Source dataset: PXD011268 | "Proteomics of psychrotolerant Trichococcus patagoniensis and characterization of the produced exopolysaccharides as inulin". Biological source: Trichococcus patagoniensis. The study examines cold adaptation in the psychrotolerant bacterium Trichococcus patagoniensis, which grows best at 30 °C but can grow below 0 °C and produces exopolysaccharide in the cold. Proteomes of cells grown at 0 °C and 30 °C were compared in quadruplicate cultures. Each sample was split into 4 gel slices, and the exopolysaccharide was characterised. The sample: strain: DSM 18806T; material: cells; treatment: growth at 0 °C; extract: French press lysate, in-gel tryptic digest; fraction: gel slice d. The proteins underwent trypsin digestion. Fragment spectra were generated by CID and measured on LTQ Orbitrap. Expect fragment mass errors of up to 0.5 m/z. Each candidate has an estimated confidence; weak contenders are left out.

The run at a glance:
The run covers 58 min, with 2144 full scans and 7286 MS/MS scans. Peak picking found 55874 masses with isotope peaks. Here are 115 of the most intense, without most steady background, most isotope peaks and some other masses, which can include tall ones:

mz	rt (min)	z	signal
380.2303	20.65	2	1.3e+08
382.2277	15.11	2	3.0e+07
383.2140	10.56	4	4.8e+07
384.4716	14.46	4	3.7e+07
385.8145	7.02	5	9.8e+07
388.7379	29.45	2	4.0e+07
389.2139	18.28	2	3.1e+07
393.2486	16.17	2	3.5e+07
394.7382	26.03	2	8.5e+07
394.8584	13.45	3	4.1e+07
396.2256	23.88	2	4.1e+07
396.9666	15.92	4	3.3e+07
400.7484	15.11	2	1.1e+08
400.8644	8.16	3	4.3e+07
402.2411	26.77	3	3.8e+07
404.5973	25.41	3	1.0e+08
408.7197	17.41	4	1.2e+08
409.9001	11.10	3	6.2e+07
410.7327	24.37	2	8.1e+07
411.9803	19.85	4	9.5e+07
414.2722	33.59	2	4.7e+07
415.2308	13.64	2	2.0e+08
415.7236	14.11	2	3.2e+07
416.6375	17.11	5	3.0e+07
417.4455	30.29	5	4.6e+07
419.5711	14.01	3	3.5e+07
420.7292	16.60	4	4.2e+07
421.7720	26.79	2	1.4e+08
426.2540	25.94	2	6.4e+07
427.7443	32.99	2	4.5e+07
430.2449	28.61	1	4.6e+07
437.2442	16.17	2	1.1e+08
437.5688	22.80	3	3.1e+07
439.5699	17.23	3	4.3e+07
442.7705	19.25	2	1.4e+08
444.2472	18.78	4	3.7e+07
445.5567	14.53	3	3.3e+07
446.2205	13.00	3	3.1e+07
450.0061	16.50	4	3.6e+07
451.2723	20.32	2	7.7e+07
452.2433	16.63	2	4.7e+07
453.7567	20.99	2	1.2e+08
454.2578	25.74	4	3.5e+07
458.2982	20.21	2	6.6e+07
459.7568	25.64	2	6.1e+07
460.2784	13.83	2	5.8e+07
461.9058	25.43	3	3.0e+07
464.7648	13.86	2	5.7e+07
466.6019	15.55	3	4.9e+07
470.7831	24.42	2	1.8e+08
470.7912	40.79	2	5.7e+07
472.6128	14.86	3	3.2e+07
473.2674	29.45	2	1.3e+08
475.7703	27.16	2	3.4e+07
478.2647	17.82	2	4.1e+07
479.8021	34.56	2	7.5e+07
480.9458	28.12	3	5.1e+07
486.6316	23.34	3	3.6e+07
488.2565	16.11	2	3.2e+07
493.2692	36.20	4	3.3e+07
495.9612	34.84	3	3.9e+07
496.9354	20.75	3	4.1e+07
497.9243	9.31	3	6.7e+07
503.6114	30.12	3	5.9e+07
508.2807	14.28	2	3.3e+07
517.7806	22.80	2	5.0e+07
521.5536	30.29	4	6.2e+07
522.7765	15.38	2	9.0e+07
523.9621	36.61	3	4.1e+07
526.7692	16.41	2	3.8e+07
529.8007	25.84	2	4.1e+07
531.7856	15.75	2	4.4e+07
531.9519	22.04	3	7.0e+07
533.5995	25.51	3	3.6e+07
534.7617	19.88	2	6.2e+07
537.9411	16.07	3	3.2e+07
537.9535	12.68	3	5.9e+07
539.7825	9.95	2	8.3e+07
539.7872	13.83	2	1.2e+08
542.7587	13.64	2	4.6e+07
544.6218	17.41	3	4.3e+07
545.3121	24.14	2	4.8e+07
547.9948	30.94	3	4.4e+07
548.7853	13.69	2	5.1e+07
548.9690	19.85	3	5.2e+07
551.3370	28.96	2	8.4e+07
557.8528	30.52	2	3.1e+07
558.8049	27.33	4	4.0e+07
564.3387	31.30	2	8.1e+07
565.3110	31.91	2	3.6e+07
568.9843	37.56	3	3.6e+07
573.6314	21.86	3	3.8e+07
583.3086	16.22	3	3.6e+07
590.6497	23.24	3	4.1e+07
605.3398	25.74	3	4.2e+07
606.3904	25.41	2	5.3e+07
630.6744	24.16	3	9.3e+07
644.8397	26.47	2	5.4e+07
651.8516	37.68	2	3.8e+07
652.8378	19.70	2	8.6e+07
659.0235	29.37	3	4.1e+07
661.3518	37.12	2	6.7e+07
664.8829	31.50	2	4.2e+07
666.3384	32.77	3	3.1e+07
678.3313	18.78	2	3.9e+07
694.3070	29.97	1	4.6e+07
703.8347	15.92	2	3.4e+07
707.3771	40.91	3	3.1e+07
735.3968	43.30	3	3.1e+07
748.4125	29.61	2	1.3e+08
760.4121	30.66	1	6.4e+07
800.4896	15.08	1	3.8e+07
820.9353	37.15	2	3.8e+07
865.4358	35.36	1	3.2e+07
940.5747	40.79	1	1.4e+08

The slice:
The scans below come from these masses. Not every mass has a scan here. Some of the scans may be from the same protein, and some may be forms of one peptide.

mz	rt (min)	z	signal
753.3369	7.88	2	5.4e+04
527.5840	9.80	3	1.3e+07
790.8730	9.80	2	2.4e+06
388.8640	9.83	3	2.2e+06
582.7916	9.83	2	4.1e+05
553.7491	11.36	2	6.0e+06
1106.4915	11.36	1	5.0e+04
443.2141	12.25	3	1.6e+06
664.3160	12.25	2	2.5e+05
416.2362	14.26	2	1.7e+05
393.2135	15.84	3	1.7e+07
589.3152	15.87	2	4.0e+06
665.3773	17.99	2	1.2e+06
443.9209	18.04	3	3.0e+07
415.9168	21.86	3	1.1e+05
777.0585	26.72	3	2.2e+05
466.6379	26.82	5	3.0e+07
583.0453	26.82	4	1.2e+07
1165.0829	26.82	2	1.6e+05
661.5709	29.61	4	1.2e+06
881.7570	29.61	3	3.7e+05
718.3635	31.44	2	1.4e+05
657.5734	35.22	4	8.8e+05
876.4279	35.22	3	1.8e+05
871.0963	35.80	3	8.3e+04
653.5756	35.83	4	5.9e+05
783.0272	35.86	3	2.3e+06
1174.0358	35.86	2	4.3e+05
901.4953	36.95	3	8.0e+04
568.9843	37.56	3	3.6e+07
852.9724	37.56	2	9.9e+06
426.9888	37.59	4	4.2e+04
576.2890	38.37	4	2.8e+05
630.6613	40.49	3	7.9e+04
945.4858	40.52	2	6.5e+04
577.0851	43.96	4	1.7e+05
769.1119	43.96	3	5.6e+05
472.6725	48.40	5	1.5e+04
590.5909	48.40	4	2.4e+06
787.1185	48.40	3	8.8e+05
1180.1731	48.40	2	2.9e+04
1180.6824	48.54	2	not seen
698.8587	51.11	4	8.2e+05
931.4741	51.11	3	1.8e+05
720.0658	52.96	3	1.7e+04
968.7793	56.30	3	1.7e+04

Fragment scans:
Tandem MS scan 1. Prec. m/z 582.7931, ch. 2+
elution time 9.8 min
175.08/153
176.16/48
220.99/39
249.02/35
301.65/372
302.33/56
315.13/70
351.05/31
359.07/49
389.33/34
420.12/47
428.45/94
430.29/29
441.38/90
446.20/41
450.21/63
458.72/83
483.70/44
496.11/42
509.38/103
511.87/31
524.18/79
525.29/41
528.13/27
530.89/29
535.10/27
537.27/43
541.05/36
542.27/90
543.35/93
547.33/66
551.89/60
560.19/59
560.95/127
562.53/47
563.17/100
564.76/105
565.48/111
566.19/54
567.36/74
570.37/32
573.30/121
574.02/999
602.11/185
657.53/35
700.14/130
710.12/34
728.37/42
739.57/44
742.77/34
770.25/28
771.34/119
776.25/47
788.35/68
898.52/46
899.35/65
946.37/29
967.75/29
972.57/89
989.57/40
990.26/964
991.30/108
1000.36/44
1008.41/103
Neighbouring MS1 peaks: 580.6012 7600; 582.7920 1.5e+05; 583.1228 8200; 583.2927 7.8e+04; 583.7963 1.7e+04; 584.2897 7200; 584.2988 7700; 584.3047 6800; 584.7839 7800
Peak identities: [(175.08, "y1 +R"), (301.65, "y5++"), (788.35, "y7 +AD"), (458.72, "y8++ +Q"), (509.38, "y9++ +T"), (249.02, "b2 +FT"), (563.17, "b5 +QAD"), (776.25, "b7 +GR"), (990.26, "b9 +VD"), (528.13, "y4-NH3"), (770.25, "y7-H2O"), (771.34, "y7-NH3"), (899.35, "y8-NH3"), (1000.36, "y9-NH3"), (359.07, "b3-H2O"), (430.29, "b4-H2O"), (220.99, "a2"), (420.12, "a4"), (602.11, "b6-H2O or y5"), (574.02, "precursor-H2O++"), (991.30, "b9 13C")]
Likeliest peptide: FTQADGRVDR, 99%

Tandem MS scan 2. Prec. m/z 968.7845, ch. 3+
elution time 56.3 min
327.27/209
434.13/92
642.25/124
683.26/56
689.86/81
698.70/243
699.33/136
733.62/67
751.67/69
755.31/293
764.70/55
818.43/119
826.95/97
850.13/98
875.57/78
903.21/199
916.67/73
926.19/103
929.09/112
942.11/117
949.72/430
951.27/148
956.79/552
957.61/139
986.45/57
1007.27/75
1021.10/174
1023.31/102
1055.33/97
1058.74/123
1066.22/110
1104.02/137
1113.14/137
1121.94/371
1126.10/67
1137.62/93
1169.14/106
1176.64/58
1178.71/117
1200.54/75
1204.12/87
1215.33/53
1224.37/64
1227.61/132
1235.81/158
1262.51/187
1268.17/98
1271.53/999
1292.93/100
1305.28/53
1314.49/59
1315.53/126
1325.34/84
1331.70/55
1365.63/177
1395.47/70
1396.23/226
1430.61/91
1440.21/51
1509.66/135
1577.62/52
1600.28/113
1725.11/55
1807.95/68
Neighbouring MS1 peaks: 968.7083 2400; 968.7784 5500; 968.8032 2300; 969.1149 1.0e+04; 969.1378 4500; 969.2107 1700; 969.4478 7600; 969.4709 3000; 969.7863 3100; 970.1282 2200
Peak identities: [(434.13, "y4"), (1007.27, "y9"), (1395.47, "y12 +LQM[Oxidation]"), (875.57, "y16++"), (1104.02, "y20++"), (1169.14, "y21++ +M"), (942.11, "b7"), (1325.34, "b11"), (1509.66, "b13 +AI"), (949.72, "b16++ +LQM[Oxidation]"), (1121.94, "b19++ +SEE"), (1271.53, "b22++ +EVA"), (1315.53, "b23++ +S"), (1365.63, "b24++ +T"), (1066.22, "y19-H2O++"), (1023.31, "b8-H2O"), (1113.14, "b19-H2O++"), (1262.51, "b22-H2O++"), (698.70, "b12++ or y12++"), (755.31, "b13++ or y13++")]
Likeliest peptide: FM[Dioxidation]EQMGWVNLGAILQM[Oxidation]SEEEVASTR, 30%; FMEQM[Dioxidation]GWVNLGAILQM[Oxidation]SEEEVASTR, 10%
Positional isomers that this scan does not fully resolve.

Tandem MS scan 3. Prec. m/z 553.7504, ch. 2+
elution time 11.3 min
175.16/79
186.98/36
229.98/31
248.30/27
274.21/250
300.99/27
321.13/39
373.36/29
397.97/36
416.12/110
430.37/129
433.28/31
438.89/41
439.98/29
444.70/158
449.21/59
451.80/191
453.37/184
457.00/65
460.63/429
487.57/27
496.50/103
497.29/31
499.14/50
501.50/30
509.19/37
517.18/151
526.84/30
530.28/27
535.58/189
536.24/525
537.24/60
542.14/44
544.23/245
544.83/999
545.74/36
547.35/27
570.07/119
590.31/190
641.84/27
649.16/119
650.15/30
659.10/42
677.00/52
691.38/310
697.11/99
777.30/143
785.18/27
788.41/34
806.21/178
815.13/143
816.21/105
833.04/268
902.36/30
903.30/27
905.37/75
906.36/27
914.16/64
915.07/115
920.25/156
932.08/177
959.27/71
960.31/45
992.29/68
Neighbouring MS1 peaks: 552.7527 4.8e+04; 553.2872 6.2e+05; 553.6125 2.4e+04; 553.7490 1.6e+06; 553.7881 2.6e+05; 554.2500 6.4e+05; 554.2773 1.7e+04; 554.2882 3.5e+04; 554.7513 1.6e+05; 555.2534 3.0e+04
Peak identities: [(175.16, "y1 +R"), (274.21, "y2 +V"), (373.36, "y3 +V"), (430.37, "y4 +G"), (590.31, "y5 +C[Carbamidomethyl]"), (691.38, "y6 +T"), (806.21, "y7 +D"), (920.25, "y8 +N"), (460.63, "y8++"), (496.50, "y9++ +A"), (186.98, "b2 +DA"), (300.99, "b3 +N"), (416.12, "b4 +D"), (517.18, "b5 +T"), (788.41, "y7-H2O"), (902.36, "y8-H2O"), (451.80, "y8-H2O++"), (397.97, "b4-H2O"), (499.14, "b5-H2O"), (659.10, "b6-H2O"), (649.16, "a6"), (544.83, "precursor-H2O++")]
Likeliest peptide: DANDTC[Carbamidomethyl]GVVR, 99%

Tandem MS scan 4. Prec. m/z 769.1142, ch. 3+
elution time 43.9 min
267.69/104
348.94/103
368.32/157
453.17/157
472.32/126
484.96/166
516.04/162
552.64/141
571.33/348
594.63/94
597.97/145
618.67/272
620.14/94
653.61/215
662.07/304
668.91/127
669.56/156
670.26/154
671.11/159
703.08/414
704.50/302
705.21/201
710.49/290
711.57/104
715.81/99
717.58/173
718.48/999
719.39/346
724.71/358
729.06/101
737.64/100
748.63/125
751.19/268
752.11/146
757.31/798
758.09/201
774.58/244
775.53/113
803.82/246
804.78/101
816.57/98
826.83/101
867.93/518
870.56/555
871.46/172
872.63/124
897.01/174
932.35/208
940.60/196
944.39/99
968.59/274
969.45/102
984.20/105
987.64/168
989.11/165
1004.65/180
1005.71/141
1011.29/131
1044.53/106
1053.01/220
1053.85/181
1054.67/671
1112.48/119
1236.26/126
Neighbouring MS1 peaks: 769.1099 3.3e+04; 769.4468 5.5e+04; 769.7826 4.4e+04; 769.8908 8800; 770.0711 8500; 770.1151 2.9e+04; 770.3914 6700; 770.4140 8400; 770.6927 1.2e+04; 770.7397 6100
Peak identities: [(571.33, "y5"), (757.31, "y6 +W"), (870.56, "y7 +I"), (669.56, "y12++"), (1004.65, "y19++"), (670.26, "y19+++"), (703.08, "y20+++ +V"), (968.59, "b10"), (484.96, "b10++"), (662.07, "b14++"), (718.48, "b15++ +I"), (867.93, "b17++ +IW"), (704.50, "b8-H2O"), (871.46, "y7 13C"), (969.45, "b10 13C")]
Likeliest peptide: VVVAKPGAVM[Oxidation]PSGLIIWPGELR, 90%

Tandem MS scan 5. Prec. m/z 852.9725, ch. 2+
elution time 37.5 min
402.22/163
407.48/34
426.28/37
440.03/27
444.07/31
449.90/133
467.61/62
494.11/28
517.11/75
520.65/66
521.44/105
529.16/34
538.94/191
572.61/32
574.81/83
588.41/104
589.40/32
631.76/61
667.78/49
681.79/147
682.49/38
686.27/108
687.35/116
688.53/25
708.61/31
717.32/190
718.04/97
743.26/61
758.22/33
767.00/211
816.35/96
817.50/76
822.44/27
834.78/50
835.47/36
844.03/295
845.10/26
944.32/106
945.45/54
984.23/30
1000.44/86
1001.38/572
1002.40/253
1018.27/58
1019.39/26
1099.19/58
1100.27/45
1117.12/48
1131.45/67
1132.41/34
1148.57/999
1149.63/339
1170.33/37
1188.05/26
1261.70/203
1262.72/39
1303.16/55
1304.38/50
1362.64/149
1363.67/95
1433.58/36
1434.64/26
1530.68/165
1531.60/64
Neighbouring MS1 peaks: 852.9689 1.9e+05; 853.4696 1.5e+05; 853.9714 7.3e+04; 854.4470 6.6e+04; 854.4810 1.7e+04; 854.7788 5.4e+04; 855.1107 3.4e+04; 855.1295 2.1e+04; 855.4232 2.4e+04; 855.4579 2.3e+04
Peak identities: [(402.22, "y3 +KVR"), (517.11, "y4 +D"), (588.41, "y5 +A"), (687.35, "y6 +V"), (816.35, "y7 +E"), (944.32, "y8 +Q"), (1001.38, "y9 +G"), (1148.57, "y10 +F"), (574.81, "y10++"), (1261.70, "y11 +I"), (1362.64, "y12 +T"), (681.79, "y12++"), (717.32, "y13++ +A"), (767.00, "y14++ +V"), (444.07, "b5"), (1530.68, "b15"), (1131.45, "y10-NH3"), (426.28, "b5-H2O"), (686.27, "b7-H2O"), (743.26, "b8-H2O"), (1000.44, "b10-H2O"), (529.16, "a6"), (844.03, "precursor-H2O++"), (589.40, "y5 13C"), (688.53, "y6 13C"), (945.45, "y8 13C"), (1002.40, "y9 13C"), (1132.41, "y10-NH3 13C"), (1149.63, "y10 13C"), (1262.72, "y11 13C"), (1363.67, "y12 13C"), (1531.60, "b15 13C")]
Likeliest peptide: ATVATIFGQEVADKVR, 99%

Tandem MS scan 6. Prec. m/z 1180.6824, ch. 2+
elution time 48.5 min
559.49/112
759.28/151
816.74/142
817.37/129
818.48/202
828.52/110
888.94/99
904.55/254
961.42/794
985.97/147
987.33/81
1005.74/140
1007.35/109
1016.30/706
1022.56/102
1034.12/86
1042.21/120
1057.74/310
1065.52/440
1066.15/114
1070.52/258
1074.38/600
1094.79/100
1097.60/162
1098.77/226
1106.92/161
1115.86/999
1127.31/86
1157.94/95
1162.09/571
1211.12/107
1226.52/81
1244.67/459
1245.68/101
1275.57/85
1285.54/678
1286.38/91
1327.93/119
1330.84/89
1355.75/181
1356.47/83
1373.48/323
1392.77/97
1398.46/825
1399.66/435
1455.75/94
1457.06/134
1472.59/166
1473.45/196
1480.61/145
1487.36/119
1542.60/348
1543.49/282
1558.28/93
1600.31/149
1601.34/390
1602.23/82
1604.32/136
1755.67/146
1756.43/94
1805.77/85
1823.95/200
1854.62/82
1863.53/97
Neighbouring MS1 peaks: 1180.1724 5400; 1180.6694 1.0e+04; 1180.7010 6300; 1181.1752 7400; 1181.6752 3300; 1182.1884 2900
Peak identities: [(817.37, "y7"), (904.55, "y8 +S"), (961.42, "y9 +G"), (1074.38, "y10 +I"), (1244.67, "y12 +AV"), (1373.48, "y13 +E"), (1472.59, "y14 +V"), (1016.30, "y19++"), (1065.52, "y20++ +V"), (759.28, "b7"), (1285.54, "b12"), (1398.46, "b13 +I"), (1455.75, "b14 +G"), (1542.60, "b15 +S"), (1823.95, "b18 +PAL"), (1226.52, "y12-H2O"), (1097.60, "b10-H2O"), (1805.77, "b18-H2O"), (1245.68, "y12 13C"), (1286.38, "b12 13C"), (1399.66, "b13 13C"), (1543.49, "b15 13C")]
Likeliest peptide: TKVPAFDKVEAVIGSPALFLEK via the M+1 peak, 99%

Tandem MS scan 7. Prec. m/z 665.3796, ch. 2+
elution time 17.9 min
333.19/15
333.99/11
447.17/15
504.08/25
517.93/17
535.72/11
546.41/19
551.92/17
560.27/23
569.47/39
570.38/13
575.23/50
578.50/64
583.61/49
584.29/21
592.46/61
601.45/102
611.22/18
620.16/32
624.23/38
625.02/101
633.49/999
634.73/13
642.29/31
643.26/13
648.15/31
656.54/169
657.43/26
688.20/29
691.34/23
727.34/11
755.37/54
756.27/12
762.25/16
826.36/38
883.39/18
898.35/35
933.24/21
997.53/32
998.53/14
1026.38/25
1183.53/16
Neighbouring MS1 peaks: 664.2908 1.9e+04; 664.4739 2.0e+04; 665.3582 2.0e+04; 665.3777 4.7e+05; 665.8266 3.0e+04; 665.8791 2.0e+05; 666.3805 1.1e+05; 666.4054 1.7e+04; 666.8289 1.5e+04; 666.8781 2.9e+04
Peak identities: [(447.17, "y3 +NWK"), (504.08, "y4 +G"), (575.23, "y5 +A"), (688.20, "y6 +I"), (898.35, "y8 +PI"), (1026.38, "y9 +K"), (642.29, "b5"), (755.37, "b6 +I"), (826.36, "b7 +A"), (883.39, "b8 +G"), (997.53, "b9 +N"), (1183.53, "b10 +W"), (624.23, "b5-H2O"), (625.02, "b5-NH3"), (656.54, "precursor-H2O++"), (643.26, "b5 13C"), (756.27, "b6 13C"), (998.53, "b9 13C")]
Likeliest peptide: M[Oxidation]RKPIIAGNWK, 99%

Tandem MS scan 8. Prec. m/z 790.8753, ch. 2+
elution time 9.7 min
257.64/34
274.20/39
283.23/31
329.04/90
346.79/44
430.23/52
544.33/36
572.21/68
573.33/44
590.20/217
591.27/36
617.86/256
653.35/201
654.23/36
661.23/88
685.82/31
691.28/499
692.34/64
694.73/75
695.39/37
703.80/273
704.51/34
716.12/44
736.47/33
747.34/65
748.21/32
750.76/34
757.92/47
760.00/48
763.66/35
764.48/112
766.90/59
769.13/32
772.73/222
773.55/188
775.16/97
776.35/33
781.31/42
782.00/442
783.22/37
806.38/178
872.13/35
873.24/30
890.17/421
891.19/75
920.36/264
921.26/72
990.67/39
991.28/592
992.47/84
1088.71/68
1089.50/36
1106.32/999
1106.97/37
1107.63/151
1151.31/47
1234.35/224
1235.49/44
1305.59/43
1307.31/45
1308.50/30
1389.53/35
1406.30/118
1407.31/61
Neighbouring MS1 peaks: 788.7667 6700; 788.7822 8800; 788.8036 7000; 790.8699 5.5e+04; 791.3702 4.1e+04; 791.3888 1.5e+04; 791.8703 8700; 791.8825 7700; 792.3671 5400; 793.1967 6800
Compared with scan 3, the neutral mass is about 474.25 Da heavier. The peaks in common include scan 3's y2, y4, y6, y7 and y8. Shifted by that mass: scan 3's b2 to 661.23 (b7 here), b3 to 775.16 (b8 here), b4 to 890.17 (b9 here).
Peak identities: [(274.20, "y2 +VR"), (430.23, "y4 +GV"), (691.28, "y6 +TC[Carbamidomethyl]"), (806.38, "y7 +D"), (920.36, "y8 +N"), (991.28, "y9 +A"), (1106.32, "y10 +D"), (1234.35, "y11 +K"), (617.86, "y11++"), (1305.59, "y12 +A"), (653.35, "y12++"), (661.23, "b7"), (775.16, "b8 +N"), (890.17, "b9 +D"), (1151.31, "b11 +TC[Carbamidomethyl]"), (1307.31, "b13 +GV"), (329.04, "b4-H2O"), (872.13, "b9-H2O"), (590.20, "y5 or b6"), (703.80, "y13++ or b14++"), (1406.30, "b14 or y13"), (782.00, "precursor-H2O++"), (692.34, "y6 13C"), (776.35, "b8 13C"), (891.19, "b9 13C"), (921.26, "y8 13C"), (992.47, "y9 13C"), (1235.49, "y11 13C"), (1308.50, "b13 13C")]
Likeliest peptide: SSTAKDANDTC[Carbamidomethyl]GVVR, 99%

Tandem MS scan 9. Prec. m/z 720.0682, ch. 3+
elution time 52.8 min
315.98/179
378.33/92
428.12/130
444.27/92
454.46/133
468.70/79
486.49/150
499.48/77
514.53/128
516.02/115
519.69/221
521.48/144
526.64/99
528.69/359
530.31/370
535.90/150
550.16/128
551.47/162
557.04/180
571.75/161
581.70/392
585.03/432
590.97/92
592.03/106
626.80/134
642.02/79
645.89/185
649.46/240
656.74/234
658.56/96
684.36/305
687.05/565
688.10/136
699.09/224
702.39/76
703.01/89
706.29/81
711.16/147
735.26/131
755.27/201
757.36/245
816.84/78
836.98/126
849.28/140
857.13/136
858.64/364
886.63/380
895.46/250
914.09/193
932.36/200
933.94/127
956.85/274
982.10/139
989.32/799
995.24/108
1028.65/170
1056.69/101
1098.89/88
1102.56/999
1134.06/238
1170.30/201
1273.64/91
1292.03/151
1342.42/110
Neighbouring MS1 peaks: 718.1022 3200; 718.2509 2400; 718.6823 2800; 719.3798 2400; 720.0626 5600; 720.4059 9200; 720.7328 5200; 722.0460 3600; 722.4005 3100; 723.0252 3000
Peak identities: [(649.46, "y5"), (932.36, "y8 +S[Formyl]PA"), (989.32, "y9 +G"), (1102.56, "y10 +I"), (687.05, "y19+++"), (530.31, "b5"), (757.36, "b7 +KV"), (886.63, "b8 +E"), (1056.69, "b10 +AV"), (528.69, "b10++"), (585.03, "b11++ +I"), (755.27, "b15++"), (702.39, "y6-H2O"), (519.69, "b10-H2O++")]
Likeliest peptide: VPAFDKVEAVIGS[Formyl]PALFLEK, 40%

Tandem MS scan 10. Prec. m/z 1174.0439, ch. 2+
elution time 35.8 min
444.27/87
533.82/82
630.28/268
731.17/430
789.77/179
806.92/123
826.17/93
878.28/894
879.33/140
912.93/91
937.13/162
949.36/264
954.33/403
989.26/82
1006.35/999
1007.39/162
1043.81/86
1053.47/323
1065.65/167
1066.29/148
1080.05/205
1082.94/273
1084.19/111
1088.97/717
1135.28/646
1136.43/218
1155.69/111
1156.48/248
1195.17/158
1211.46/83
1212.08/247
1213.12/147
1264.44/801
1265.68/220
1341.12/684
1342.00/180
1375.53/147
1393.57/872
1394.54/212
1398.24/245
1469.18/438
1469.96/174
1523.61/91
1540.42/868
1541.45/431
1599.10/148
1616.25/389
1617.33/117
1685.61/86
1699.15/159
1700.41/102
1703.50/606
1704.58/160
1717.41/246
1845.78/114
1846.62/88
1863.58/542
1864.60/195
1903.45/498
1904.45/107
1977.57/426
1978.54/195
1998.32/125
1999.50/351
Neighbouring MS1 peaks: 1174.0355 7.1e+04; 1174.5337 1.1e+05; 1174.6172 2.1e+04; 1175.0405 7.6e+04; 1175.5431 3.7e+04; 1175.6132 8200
Peak identities: [(630.28, "y6"), (731.17, "y7 +T"), (878.28, "y8 +F"), (949.36, "y9 +A"), (1006.35, "y10 +G"), (1135.28, "y11 +E"), (1264.44, "y12 +E"), (1393.57, "y13 +E"), (1540.42, "y14 +F"), (1703.50, "y15 +Y"), (1863.58, "y16 +C[Carbamidomethyl]"), (1977.57, "y17 +N"), (1053.47, "y18++ +Q"), (1088.97, "y19++ +A"), (806.92, "b7"), (954.33, "b8 +F"), (1212.08, "b10 +EE"), (1341.12, "b11 +E"), (1398.24, "b12 +G"), (1469.18, "b13 +A"), (1616.25, "b14 +F"), (1717.41, "b15 +T"), (1903.45, "b17 +GE"), (937.13, "b8-NH3"), (1066.29, "b9-NH3"), (1195.17, "b10-NH3"), (1700.41, "b15-NH3"), (989.26, "y17++ or y10-NH3"), (879.33, "y8 13C"), (1007.39, "y10 13C"), (1136.43, "y11 13C"), (1213.12, "b10 13C"), (1342.00, "b11 13C"), (1394.54, "y13 13C"), (1541.45, "y14 13C"), (1617.33, "b14 13C"), (1704.58, "y15 13C"), (1864.60, "y16 13C"), (1904.45, "b17 13C"), (1978.54, "y17 13C")]
Likeliest peptide: VAAQNC[Carbamidomethyl]YFEEEGAFTGEISPK, 99%

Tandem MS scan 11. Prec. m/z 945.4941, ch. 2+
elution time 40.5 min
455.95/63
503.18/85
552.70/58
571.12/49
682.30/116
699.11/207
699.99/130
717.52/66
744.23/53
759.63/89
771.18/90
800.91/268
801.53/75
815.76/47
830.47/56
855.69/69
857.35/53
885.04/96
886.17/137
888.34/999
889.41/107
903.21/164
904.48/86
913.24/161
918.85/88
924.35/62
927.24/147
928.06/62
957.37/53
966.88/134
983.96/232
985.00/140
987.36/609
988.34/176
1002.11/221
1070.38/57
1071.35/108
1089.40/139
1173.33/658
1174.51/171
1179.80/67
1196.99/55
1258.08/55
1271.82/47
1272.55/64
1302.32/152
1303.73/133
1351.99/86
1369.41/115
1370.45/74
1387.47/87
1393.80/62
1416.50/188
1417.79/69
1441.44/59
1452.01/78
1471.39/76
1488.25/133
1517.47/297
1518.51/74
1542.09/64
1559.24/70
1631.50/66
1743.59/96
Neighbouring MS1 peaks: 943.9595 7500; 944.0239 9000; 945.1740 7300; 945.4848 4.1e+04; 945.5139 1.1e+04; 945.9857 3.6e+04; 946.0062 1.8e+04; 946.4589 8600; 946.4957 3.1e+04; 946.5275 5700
Peak identities: [(503.18, "y5"), (744.23, "y7 +QI"), (888.34, "y9 +SG"), (987.36, "y10 +V"), (1173.33, "y11 +W"), (1302.32, "y12 +E"), (1416.50, "y13 +N"), (1517.47, "y14 +T"), (759.63, "y14++"), (903.21, "b8"), (1002.11, "b9 +V"), (1089.40, "b10 +S"), (1387.47, "b13 +GQI"), (1488.25, "b14 +T"), (1743.59, "b17 +AAL"), (455.95, "b5-H2O"), (571.12, "b6-NH3"), (699.11, "b7-H2O"), (885.04, "b8-H2O"), (886.17, "b8-NH3"), (1071.35, "b10-H2O"), (1369.41, "b13-H2O"), (1471.39, "b14-NH3"), (889.41, "y9 13C"), (988.34, "y10 13C"), (1174.51, "y11 13C"), (1518.51, "y14 13C")]
Likeliest peptide: ESGVTNEWVSGQITAALK, 99%

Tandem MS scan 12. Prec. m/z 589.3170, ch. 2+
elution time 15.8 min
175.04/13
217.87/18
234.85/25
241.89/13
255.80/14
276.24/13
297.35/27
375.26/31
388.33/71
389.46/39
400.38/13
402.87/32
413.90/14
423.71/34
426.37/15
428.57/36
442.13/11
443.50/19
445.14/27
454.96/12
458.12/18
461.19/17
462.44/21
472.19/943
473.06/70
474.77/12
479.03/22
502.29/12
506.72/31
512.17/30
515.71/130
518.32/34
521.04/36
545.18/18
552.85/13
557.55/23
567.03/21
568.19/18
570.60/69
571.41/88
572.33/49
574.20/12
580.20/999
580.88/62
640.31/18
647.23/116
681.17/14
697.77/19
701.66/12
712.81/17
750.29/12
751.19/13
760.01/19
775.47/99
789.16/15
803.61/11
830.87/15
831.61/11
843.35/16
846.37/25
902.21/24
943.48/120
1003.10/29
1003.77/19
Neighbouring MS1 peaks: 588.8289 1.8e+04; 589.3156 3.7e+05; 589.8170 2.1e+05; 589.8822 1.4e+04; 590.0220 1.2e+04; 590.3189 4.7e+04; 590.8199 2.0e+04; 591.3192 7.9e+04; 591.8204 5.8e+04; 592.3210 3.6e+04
Peak identities: [(518.32, "y4"), (647.23, "y5 +E"), (775.47, "y6 +K"), (388.33, "y6++"), (846.37, "y7 +A"), (423.71, "y7++"), (943.48, "y8 +P"), (472.19, "y8++"), (515.71, "y9++ +S"), (234.85, "b2 +FS"), (902.21, "b8"), (375.26, "a4"), (580.20, "precursor-H2O++")]
Likeliest peptide: FSPAKEELTR, 99%

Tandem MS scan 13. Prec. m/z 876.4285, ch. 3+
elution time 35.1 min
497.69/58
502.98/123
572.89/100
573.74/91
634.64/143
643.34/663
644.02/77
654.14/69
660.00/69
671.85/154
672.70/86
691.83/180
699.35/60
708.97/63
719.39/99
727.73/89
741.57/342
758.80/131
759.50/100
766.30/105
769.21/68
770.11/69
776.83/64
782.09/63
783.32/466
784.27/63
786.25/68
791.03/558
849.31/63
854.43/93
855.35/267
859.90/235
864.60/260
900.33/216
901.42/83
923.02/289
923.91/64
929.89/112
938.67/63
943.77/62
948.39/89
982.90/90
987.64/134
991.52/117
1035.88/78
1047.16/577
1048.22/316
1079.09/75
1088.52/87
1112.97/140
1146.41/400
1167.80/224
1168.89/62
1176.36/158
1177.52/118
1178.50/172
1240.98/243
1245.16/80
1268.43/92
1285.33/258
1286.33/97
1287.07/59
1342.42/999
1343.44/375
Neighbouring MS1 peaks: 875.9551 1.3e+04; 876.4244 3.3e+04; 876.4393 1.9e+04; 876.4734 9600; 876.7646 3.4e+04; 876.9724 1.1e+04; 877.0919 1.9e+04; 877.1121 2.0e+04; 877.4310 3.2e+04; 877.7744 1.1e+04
Peak identities: [(654.14, "y6"), (769.21, "y7 +D"), (900.33, "y8 +M"), (1047.16, "y9 +F"), (1146.41, "y10 +V"), (1342.42, "y12 +PV"), (671.85, "y12++"), (923.02, "y16++"), (991.52, "y17++ +H"), (1112.97, "y19++ +EI"), (1176.36, "y20++ +Q"), (783.32, "b6"), (497.69, "b8++ +PN"), (1285.33, "b10 +YQ"), (643.34, "b10++"), (691.83, "b11++ +P"), (741.57, "b12++ +V"), (791.03, "b13++ +V"), (864.60, "b14++ +F"), (929.89, "b15++ +M"), (987.64, "b16++ +D"), (1088.52, "b18++ +TT"), (1268.43, "b10-NH3"), (855.35, "b14-H2O++"), (1240.98, "b21++ or y21++"), (784.27, "b6 13C"), (901.42, "y8 13C"), (1048.22, "y9 13C"), (1286.33, "b10 13C"), (1343.44, "y12 13C")]
Likeliest peptide: M[Oxidation]KQEIHPNYQPVVFMDTTTGFK, 99%

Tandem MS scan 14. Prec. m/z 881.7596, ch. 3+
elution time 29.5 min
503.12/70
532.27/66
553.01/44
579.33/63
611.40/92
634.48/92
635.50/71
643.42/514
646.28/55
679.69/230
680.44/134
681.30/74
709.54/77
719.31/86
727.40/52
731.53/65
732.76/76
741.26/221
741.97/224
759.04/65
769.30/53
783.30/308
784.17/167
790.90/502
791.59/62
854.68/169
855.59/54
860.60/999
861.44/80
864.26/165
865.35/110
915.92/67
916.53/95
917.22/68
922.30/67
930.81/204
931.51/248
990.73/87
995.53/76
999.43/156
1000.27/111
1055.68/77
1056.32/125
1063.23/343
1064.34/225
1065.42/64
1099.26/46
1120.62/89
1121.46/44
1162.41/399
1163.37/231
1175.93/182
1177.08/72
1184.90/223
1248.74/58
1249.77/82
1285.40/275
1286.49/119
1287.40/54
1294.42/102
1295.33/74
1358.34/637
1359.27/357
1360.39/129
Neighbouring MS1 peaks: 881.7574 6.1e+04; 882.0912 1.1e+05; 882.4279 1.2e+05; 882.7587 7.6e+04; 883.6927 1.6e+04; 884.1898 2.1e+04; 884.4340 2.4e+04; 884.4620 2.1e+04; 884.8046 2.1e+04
Against scan 13, the neutral mass is about 15.99 Da heavier. Shared peaks include scan 13's b6, b10, b10++, b12++, b13++, b14++ and y7. Shifted by that mass, divided by the ion's charge: that scan's b16++ to 995.53, y9 to 1063.23, y10 to 1162.41, y12 to 1358.34, y12++ to 679.69.
Peak identities: [(553.01, "y5"), (769.30, "y7 +DT"), (1063.23, "y9 +FM[Oxidation]"), (532.27, "y9++"), (1162.41, "y10 +V"), (1358.34, "y12 +PV"), (679.69, "y12++"), (930.81, "y16++"), (999.43, "y17++ +H"), (1056.32, "y18++ +I"), (1120.62, "y19++ +E"), (1184.90, "y20++ +Q"), (646.28, "b5"), (783.30, "b6 +H"), (579.33, "b9++ +PNY"), (1285.40, "b10 +Q"), (643.42, "b10++"), (741.26, "b12++ +PV"), (790.90, "b13++ +V"), (864.26, "b14++ +F"), (995.53, "b16++ +M[Oxidation]D"), (784.17, "b6 13C"), (1064.34, "y9 13C"), (1163.37, "y10 13C"), (1286.49, "b10 13C"), (1359.27, "y12 13C")]
Likeliest peptide: M[Oxidation]KQEIHPNYQPVVFM[Oxidation]DTTTGFK, 99%

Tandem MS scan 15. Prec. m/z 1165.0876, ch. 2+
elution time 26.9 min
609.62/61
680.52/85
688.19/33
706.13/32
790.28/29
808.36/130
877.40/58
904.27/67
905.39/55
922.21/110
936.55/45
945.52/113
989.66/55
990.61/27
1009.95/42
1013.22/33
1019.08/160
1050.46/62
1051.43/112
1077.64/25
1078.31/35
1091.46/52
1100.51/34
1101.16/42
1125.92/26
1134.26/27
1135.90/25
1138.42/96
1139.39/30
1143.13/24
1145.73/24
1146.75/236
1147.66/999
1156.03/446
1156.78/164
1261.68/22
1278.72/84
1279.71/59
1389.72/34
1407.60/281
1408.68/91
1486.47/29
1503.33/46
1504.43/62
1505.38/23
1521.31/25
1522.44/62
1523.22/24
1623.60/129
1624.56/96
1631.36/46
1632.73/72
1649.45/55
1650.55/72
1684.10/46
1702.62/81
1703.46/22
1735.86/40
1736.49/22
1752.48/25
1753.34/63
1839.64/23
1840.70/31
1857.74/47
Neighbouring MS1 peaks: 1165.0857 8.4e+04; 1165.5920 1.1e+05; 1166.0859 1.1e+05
Peak identities: [(680.52, "y6"), (808.36, "y7 +K"), (936.55, "y8 +K"), (1050.46, "y9 +N"), (1278.72, "y11 +DI"), (1407.60, "y12 +E"), (1623.60, "y14 +TD"), (945.52, "y16++ +HE"), (1019.08, "y17++ +F"), (1100.51, "y18++ +Y"), (706.13, "b5"), (922.21, "b7 +TD"), (1051.43, "b8 +E"), (1649.45, "b13"), (1857.74, "b15 +AH"), (1261.68, "y11-NH3"), (1389.72, "y12-H2O"), (1735.86, "y15-NH3"), (688.19, "b5-H2O"), (904.27, "b7-H2O"), (1504.43, "b12-NH3"), (1632.73, "b13-NH3"), (1702.62, "b14-H2O"), (1839.64, "b15-H2O"), (1840.70, "b15-NH3"), (1138.42, "a9"), (1156.03, "precursor-H2O++"), (1156.78, "precursor-NH3++"), (1279.71, "y11 13C"), (1408.68, "y12 13C"), (1505.38, "b12-NH3 13C"), (1624.56, "y14 13C"), (1703.46, "b14-H2O 13C")]
Likeliest peptide: EYFHETDEDINKKAHAILR, 99%

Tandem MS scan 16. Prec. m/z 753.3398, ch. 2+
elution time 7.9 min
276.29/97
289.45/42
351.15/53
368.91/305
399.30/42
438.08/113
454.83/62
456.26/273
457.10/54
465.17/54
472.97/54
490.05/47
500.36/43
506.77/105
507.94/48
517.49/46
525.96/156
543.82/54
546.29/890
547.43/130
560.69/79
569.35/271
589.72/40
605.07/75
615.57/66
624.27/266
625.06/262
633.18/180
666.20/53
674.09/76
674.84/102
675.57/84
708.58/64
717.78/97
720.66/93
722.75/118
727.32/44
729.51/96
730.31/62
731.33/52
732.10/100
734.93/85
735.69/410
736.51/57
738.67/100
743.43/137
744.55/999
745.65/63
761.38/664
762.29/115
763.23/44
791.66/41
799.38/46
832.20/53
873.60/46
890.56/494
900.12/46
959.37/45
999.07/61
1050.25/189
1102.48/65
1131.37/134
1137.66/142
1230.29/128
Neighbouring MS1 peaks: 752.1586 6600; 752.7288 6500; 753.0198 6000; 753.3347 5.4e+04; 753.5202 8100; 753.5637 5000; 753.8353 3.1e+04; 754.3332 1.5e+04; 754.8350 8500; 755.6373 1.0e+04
Peak identities: [(276.29, "y2 +TR"), (546.29, "y5 +GNV"), (761.38, "y7 +SK"), (890.56, "y8 +E"), (1050.25, "y9 +C[Carbamidomethyl]"), (525.96, "y9++"), (1137.66, "y10 +S"), (569.35, "y10++"), (633.18, "y11++ +Q"), (368.91, "b3 +[Gln->pyro-Glu]-QEQ"), (456.26, "b4 +S"), (832.20, "b7 +C[Carbamidomethyl]ES"), (1131.37, "b10 +KGN"), (1230.29, "b11 +V"), (743.43, "y7-H2O"), (624.27, "y11-H2O++"), (351.15, "b3-H2O"), (438.08, "b4-H2O"), (727.32, "b6-H2O"), (744.55, "precursor-H2O++"), (457.10, "b4 13C"), (547.43, "y5 13C"), (762.29, "y7 13C")]
Likeliest peptide: [Gln->pyro-Glu]-QEQSC[Carbamidomethyl]ESKGNVTR, 99%

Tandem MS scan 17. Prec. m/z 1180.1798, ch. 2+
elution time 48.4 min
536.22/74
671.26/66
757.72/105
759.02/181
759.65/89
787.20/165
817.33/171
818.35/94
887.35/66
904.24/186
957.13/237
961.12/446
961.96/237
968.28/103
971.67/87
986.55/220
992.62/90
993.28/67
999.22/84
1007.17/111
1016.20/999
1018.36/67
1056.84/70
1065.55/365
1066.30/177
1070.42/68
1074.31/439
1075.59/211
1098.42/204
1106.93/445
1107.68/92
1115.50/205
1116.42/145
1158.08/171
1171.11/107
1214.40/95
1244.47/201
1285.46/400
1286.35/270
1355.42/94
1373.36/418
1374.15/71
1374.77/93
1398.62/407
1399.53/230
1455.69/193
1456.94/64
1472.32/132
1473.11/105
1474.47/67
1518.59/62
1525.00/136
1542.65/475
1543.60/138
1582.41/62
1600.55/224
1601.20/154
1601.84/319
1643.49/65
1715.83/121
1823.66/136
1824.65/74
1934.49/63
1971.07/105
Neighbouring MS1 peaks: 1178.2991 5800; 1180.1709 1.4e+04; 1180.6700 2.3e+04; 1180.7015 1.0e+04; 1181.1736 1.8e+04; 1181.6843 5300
Peak identities: [(536.22, "y4"), (817.33, "y7 +PAL"), (904.24, "y8 +S"), (961.12, "y9 +G"), (1074.31, "y10 +I"), (1244.47, "y12 +AV"), (1373.36, "y13 +E"), (1600.55, "y15 +KV"), (1715.83, "y16 +D"), (1016.20, "y19++ +PAF"), (1065.55, "y20++ +V"), (759.02, "b7"), (887.35, "b8 +K"), (986.55, "b9 +V"), (1115.50, "b10 +E"), (1285.46, "b12 +AV"), (1398.62, "b13 +I"), (1455.69, "b14 +G"), (1542.65, "b15 +S"), (1823.66, "b18 +PAL"), (1971.07, "b19 +F"), (1106.93, "b21++ +LE"), (1355.42, "y13-H2O"), (968.28, "b9-H2O"), (1098.42, "b10-NH3"), (1171.11, "precursor-H2O++"), (818.35, "y7 13C"), (961.96, "y9 13C"), (1116.42, "b10 13C"), (1286.35, "b12 13C"), (1399.53, "b13 13C"), (1543.60, "b15 13C"), (1824.65, "b18 13C")]
Likeliest peptide: TKVPAFDKVEAVIGSPALFLEK, 99%

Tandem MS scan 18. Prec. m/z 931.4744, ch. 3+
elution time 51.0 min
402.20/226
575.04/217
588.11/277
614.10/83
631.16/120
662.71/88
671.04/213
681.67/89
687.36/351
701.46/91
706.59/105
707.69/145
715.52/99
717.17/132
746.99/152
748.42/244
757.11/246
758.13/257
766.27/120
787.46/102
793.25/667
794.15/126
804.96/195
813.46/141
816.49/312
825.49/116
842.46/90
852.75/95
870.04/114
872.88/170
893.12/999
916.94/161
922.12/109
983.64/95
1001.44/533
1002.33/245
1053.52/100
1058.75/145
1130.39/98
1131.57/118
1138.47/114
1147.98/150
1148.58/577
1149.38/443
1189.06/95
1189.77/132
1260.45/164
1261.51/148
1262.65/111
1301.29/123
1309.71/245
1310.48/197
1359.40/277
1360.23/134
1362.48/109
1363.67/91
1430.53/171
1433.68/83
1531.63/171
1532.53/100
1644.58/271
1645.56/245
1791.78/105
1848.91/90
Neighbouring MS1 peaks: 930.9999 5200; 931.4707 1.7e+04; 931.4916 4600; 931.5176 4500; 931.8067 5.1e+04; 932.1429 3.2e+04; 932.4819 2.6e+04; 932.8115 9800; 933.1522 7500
Against scan 5, this peptide measures about 1087.47 Da heavier. Recurring here: scan 5's y3, y5, y6, y7, y9, y10 and y12. Moved by the same mass: that scan's b5 to 1531.63 (b15 here).
Peak identities: [(402.20, "y3 +KVR"), (588.11, "y5 +AD"), (687.36, "y6 +V"), (816.49, "y7 +E"), (1001.44, "y9 +GQ"), (1148.58, "y10 +F"), (1362.48, "y12 +TI"), (1433.68, "y13 +A"), (852.75, "y16++ +ATV"), (1058.75, "y20++"), (1189.06, "y22++ +TC[Carbamidomethyl]"), (793.25, "y22+++"), (893.12, "y25+++ +AND"), (1260.45, "b12"), (1359.40, "b13 +V"), (1430.53, "b14 +A"), (1531.63, "b15 +T"), (766.27, "b15++"), (1644.58, "b16 +I"), (1791.78, "b17 +F"), (1848.91, "b18 +G"), (1053.52, "b20++ +QE"), (1309.71, "b25++"), (922.12, "y17-H2O++"), (631.16, "b12++ or y11++"), (717.17, "b7-NH3 or y13++"), (1131.57, "y10-NH3 or a11"), (1138.47, "b22++ or y21++"), (1002.33, "y9 13C"), (1360.23, "b13 13C"), (1363.67, "y12 13C"), (1532.53, "b15 13C"), (1645.56, "b16 13C")]
Likeliest peptide: DANDTC[Carbamidomethyl]GVVRATVATIFGQEVADKVR, 99%

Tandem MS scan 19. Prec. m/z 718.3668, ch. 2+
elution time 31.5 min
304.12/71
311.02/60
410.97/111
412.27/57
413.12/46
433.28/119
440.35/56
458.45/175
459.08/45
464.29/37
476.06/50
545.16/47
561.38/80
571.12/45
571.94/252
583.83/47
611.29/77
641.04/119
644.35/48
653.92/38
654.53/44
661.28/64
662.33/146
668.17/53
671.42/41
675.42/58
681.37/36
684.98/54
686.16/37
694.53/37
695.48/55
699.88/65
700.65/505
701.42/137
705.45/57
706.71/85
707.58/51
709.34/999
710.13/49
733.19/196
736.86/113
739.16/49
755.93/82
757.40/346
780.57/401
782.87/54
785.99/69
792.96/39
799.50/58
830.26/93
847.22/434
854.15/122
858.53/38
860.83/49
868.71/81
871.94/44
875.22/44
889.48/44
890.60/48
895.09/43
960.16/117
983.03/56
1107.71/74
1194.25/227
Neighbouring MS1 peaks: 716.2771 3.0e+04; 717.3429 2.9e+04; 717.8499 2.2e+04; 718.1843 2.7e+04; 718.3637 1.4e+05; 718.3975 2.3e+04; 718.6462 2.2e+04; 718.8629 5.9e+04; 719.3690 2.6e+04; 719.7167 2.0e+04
Peak identities: [(304.12, "y2 +ER"), (433.28, "y3 +E"), (662.33, "y5 +TQ"), (733.19, "y6 +A"), (847.22, "y7 +N"), (960.16, "y8 +L"), (1194.25, "y10 +SF"), (644.35, "y5-H2O"), (830.26, "y7-NH3"), (311.02, "b3-H2O"), (458.45, "b4-H2O"), (459.08, "b4-NH3"), (757.40, "b7-NH3"), (858.53, "b8-NH3"), (709.34, "precursor-H2O++")]
Likeliest peptide: QLSFLNATQEER, 99%

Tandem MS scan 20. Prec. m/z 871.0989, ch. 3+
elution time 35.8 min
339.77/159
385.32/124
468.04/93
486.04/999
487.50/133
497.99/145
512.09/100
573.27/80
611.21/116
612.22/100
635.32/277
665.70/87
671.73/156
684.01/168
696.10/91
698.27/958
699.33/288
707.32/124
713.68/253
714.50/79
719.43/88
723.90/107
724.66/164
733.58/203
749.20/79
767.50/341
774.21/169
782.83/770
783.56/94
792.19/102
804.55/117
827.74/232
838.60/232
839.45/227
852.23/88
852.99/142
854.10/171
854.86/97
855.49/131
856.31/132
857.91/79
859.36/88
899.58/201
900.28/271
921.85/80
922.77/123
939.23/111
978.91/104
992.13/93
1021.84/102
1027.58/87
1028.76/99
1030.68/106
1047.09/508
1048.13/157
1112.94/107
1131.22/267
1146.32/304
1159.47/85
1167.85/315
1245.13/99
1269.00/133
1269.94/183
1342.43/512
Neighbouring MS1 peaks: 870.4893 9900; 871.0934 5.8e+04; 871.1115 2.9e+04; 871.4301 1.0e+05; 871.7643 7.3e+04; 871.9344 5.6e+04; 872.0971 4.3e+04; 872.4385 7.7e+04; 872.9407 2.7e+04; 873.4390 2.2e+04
Compared with scan 13, the neutral mass is about 15.99 Da lighter. The peaks in common include scan 13's y8, y9, y10, y12, y12++ and y16++. Moved by the same mass, divided by the ion's charge: scan 13's b10++ to 635.32, b11++ to 684.01, b12++ to 733.58, b13++ to 782.83, b14++ to 856.31.
Peak identities: [(385.32, "y7++"), (900.28, "y8 +M"), (1047.09, "y9 +F"), (1146.32, "y10 +V"), (1342.43, "y12 +PV"), (671.73, "y12++"), (922.77, "y16++"), (635.32, "b10++"), (684.01, "b11++ +P"), (733.58, "b12++ +V"), (782.83, "b13++ +V"), (856.31, "b14++ +F"), (921.85, "b15++ +M"), (1131.22, "b19++"), (1159.47, "b20++ +G"), (749.20, "b6-H2O"), (767.50, "b6 or b20-H2O+++")]
Likeliest peptide: MKQEIHPNYQPVVFMDTTTGFK, 99%

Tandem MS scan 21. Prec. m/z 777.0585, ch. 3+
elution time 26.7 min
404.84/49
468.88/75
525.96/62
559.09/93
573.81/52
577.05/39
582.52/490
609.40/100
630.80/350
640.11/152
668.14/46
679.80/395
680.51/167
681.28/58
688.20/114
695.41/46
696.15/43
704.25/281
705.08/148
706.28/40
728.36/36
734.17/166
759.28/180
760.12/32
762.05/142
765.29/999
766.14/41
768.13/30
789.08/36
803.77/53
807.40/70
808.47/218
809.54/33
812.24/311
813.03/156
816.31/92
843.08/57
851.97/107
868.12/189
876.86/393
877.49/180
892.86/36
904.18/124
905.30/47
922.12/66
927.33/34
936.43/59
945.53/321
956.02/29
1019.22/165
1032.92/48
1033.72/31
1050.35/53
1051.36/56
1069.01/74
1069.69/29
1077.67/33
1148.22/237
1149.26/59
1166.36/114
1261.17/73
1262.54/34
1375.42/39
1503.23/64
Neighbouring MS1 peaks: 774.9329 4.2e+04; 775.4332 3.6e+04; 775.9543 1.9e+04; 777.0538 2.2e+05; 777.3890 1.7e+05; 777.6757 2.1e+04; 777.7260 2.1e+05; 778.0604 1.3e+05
The same neutral mass as scan 15, in a different charge state and at about the same time. Recurring here: scan 15's b8, y6, y7, y16++ and y17++.
Peak identities: [(609.40, "y5"), (680.51, "y6 +A"), (808.47, "y7 +K"), (468.88, "y8++ +K"), (525.96, "y9++ +N"), (582.52, "y10++ +I"), (704.25, "y12++ +ED"), (762.05, "y13++ +D"), (812.24, "y14++ +T"), (876.86, "y15++ +E"), (945.53, "y16++ +H"), (630.80, "y16+++"), (1019.22, "y17++ +F"), (679.80, "y17+++"), (734.17, "y18+++ +Y"), (577.05, "b4"), (807.40, "b6 +ET"), (1051.36, "b8 +DE"), (1166.36, "b9 +D"), (868.12, "y15-H2O++"), (559.09, "b4-H2O"), (816.31, "b13-H2O++"), (851.97, "b14-H2O++"), (640.11, "y11++ or b10++"), (688.20, "b5-H2O or b11-H2O++"), (809.54, "y7 13C")]
Likeliest peptide: EYFHETDEDINKKAHAILR, 99%

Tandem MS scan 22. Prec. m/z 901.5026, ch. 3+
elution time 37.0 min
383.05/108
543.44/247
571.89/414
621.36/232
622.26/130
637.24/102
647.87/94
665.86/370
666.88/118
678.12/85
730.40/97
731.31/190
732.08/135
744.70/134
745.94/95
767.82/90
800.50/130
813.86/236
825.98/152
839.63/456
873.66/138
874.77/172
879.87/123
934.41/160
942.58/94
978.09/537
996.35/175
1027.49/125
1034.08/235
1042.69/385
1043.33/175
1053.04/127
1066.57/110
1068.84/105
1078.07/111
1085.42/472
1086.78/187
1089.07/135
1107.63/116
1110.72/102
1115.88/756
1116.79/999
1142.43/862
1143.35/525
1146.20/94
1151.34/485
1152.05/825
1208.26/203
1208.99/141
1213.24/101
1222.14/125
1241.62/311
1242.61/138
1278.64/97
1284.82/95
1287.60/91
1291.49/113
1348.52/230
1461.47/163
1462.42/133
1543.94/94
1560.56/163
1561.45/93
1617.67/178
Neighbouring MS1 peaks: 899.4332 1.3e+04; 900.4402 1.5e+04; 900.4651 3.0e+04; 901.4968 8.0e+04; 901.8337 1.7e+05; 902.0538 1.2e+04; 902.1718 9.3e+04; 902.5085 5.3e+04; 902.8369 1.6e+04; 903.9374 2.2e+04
Peak identities: [(1085.42, "y11"), (1142.43, "y12 +G"), (571.89, "y12++"), (1241.62, "y13 +V"), (621.36, "y13++"), (678.12, "y14++ +I"), (813.86, "y17++ +LTG"), (978.09, "y20++ +SNK"), (1042.69, "y21++ +E"), (1115.88, "y22++ +F"), (1152.05, "y23++ +A"), (1208.26, "y24++ +L"), (839.63, "y25+++ +T"), (1291.49, "b12"), (1348.52, "b13 +G"), (1461.47, "b14 +I"), (731.31, "b14++"), (1560.56, "b15 +V"), (1617.67, "b16 +G"), (1222.14, "b25++"), (1278.64, "b26++ +L"), (383.05, "b4-H2O"), (665.86, "b13-H2O++"), (1213.24, "b25-H2O++"), (934.41, "y19++ or b19-H2O++"), (1143.35, "y12 13C"), (1242.61, "y13 13C"), (1462.42, "b14 13C"), (1561.45, "b15 13C")]
Likeliest peptide: DATLAFESNKLTGIVGPNGAGKSTLLK, 99%

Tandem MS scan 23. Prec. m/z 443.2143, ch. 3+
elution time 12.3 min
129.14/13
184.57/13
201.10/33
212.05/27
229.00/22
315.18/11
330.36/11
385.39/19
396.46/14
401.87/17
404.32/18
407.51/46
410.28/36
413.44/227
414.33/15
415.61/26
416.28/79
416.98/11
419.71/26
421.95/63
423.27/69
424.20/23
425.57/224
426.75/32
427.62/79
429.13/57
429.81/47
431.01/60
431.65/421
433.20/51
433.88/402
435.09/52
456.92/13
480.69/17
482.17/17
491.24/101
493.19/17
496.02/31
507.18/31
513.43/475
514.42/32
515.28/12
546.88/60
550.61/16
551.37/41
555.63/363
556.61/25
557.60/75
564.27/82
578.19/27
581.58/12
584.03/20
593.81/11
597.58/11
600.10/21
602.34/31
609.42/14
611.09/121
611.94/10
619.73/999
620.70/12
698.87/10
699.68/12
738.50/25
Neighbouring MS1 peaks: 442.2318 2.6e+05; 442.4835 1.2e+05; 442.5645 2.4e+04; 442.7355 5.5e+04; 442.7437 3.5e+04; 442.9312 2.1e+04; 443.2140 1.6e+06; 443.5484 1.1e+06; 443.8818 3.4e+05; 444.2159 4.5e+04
Peak identities: [(738.50, "b6"), (491.24, "b8++ +NE"), (555.63, "b9++ +E"), (619.73, "b10++ +Q"), (413.44, "b10+++"), (201.10, "y2-NH3"), (611.09, "b10-H2O++")]
Likeliest peptide: KYGFKNNEEQA, 98%

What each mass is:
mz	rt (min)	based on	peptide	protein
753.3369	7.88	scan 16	[Gln->pyro-Glu]-QEQSC[Carbamidomethyl]ESKGNVTR	tRNA-binding protein (A0A2T5IQW1)
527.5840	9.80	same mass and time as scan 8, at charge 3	SSTAKDANDTC[Carbamidomethyl]GVVR	tpiA
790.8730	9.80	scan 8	SSTAKDANDTC[Carbamidomethyl]GVVR	tpiA
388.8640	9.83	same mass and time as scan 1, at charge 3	FTQADGRVDR	rpmE2
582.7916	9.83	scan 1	FTQADGRVDR	rpmE2
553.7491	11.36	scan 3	DANDTC[Carbamidomethyl]GVVR	tpiA
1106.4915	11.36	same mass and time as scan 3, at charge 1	DANDTC[Carbamidomethyl]GVVR	tpiA
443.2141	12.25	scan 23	KYGFKNNEEQA	rpmE2
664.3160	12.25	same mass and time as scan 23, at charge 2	KYGFKNNEEQA	rpmE2
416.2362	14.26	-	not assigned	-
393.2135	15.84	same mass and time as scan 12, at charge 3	FSPAKEELTR	Capsular polysaccharide biosynthesis protein CpsC (A0A2T5IQD2)
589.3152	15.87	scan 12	FSPAKEELTR	Capsular polysaccharide biosynthesis protein CpsC (A0A2T5IQD2)
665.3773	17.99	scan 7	M[Oxidation]RKPIIAGNWK	tpiA
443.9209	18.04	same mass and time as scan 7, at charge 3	M[Oxidation]RKPIIAGNWK	tpiA
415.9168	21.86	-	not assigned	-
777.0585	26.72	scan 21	EYFHETDEDINKKAHAILR	tpiA
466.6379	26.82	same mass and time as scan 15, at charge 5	EYFHETDEDINKKAHAILR	tpiA
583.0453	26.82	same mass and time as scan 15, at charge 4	EYFHETDEDINKKAHAILR	tpiA
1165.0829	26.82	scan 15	EYFHETDEDINKKAHAILR	tpiA
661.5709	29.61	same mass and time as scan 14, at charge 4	M[Oxidation]KQEIHPNYQPVVFM[Oxidation]DTTTGFK	rpmE2
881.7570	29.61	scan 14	M[Oxidation]KQEIHPNYQPVVFM[Oxidation]DTTTGFK	rpmE2
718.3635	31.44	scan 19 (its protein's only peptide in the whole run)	QLSFLNATQEER	Uncharacterized protein DUF1836 (A0A2T5IDA4) (rests on one peptide)
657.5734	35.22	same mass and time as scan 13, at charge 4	M[Oxidation]KQEIHPNYQPVVFMDTTTGFK	rpmE2
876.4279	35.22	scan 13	M[Oxidation]KQEIHPNYQPVVFMDTTTGFK	rpmE2
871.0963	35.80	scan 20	MKQEIHPNYQPVVFMDTTTGFK	rpmE2
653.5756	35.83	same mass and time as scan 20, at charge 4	MKQEIHPNYQPVVFMDTTTGFK	rpmE2
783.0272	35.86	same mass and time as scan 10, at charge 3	VAAQNC[Carbamidomethyl]YFEEEGAFTGEISPK	tpiA
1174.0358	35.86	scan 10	VAAQNC[Carbamidomethyl]YFEEEGAFTGEISPK	tpiA
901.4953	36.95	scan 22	DATLAFESNKLTGIVGPNGAGKSTLLK	Iron/zinc/copper transport system ATP-binding protein (A0A2T5IMT5)
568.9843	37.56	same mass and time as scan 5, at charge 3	ATVATIFGQEVADKVR	tpiA
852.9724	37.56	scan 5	ATVATIFGQEVADKVR	tpiA
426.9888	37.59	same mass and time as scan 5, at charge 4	ATVATIFGQEVADKVR	tpiA
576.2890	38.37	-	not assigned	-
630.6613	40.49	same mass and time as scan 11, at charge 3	ESGVTNEWVSGQITAALK	tpiA
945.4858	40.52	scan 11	ESGVTNEWVSGQITAALK	tpiA
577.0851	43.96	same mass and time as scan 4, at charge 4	VVVAKPGAVM[Oxidation]PSGLIIWPGELR	tRNA-binding protein (A0A2T5IQW1)
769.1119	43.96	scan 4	VVVAKPGAVM[Oxidation]PSGLIIWPGELR	tRNA-binding protein (A0A2T5IQW1)
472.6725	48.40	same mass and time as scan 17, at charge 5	TKVPAFDKVEAVIGSPALFLEK	tpiA
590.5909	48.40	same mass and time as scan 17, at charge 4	TKVPAFDKVEAVIGSPALFLEK	tpiA
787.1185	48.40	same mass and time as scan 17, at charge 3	TKVPAFDKVEAVIGSPALFLEK	tpiA
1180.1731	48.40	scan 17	TKVPAFDKVEAVIGSPALFLEK	tpiA
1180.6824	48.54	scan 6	TKVPAFDKVEAVIGSPALFLEK via the M+1 peak	tpiA
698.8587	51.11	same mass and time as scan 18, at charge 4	DANDTC[Carbamidomethyl]GVVRATVATIFGQEVADKVR	tpiA
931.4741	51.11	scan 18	DANDTC[Carbamidomethyl]GVVRATVATIFGQEVADKVR	tpiA
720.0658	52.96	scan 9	VPAFDKVEAVIGS[Formyl]PALFLEK (only a guess)	tpiA, if the peptide is right
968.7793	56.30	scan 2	FM[Dioxidation]EQMGWVNLGAILQM[Oxidation]SEEEVASTR (only a guess)	Capsular polysaccharide biosynthesis protein CpsC (A0A2T5IQD2), if the peptide is right

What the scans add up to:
- Scans 1, 13, 14, 20 and 23: 3 peptides of Large ribosomal subunit protein bL31B (rpmE2, A0A2T5IF26). These scans cover residues 1-22, 64-73 and 77-87 of its 87 residues.
- Scans 3, 5, 6, 7, 8, 10, 11, 15, 17, 18 and 21: 9 peptides of Triosephosphate isomerase (tpiA, A0A2T5IN60). These scans cover residues 1-11, 28-49, 61-81, 100-118, 135-152 and 177-207 of its 251 residues. Scan 9 may belong here too.
- Scans 4 and 16: 2 peptides of tRNA-binding protein (C8U37_10147, A0A2T5IQW1). These scans cover residues 26-38 and 143-164 of its 204 residues.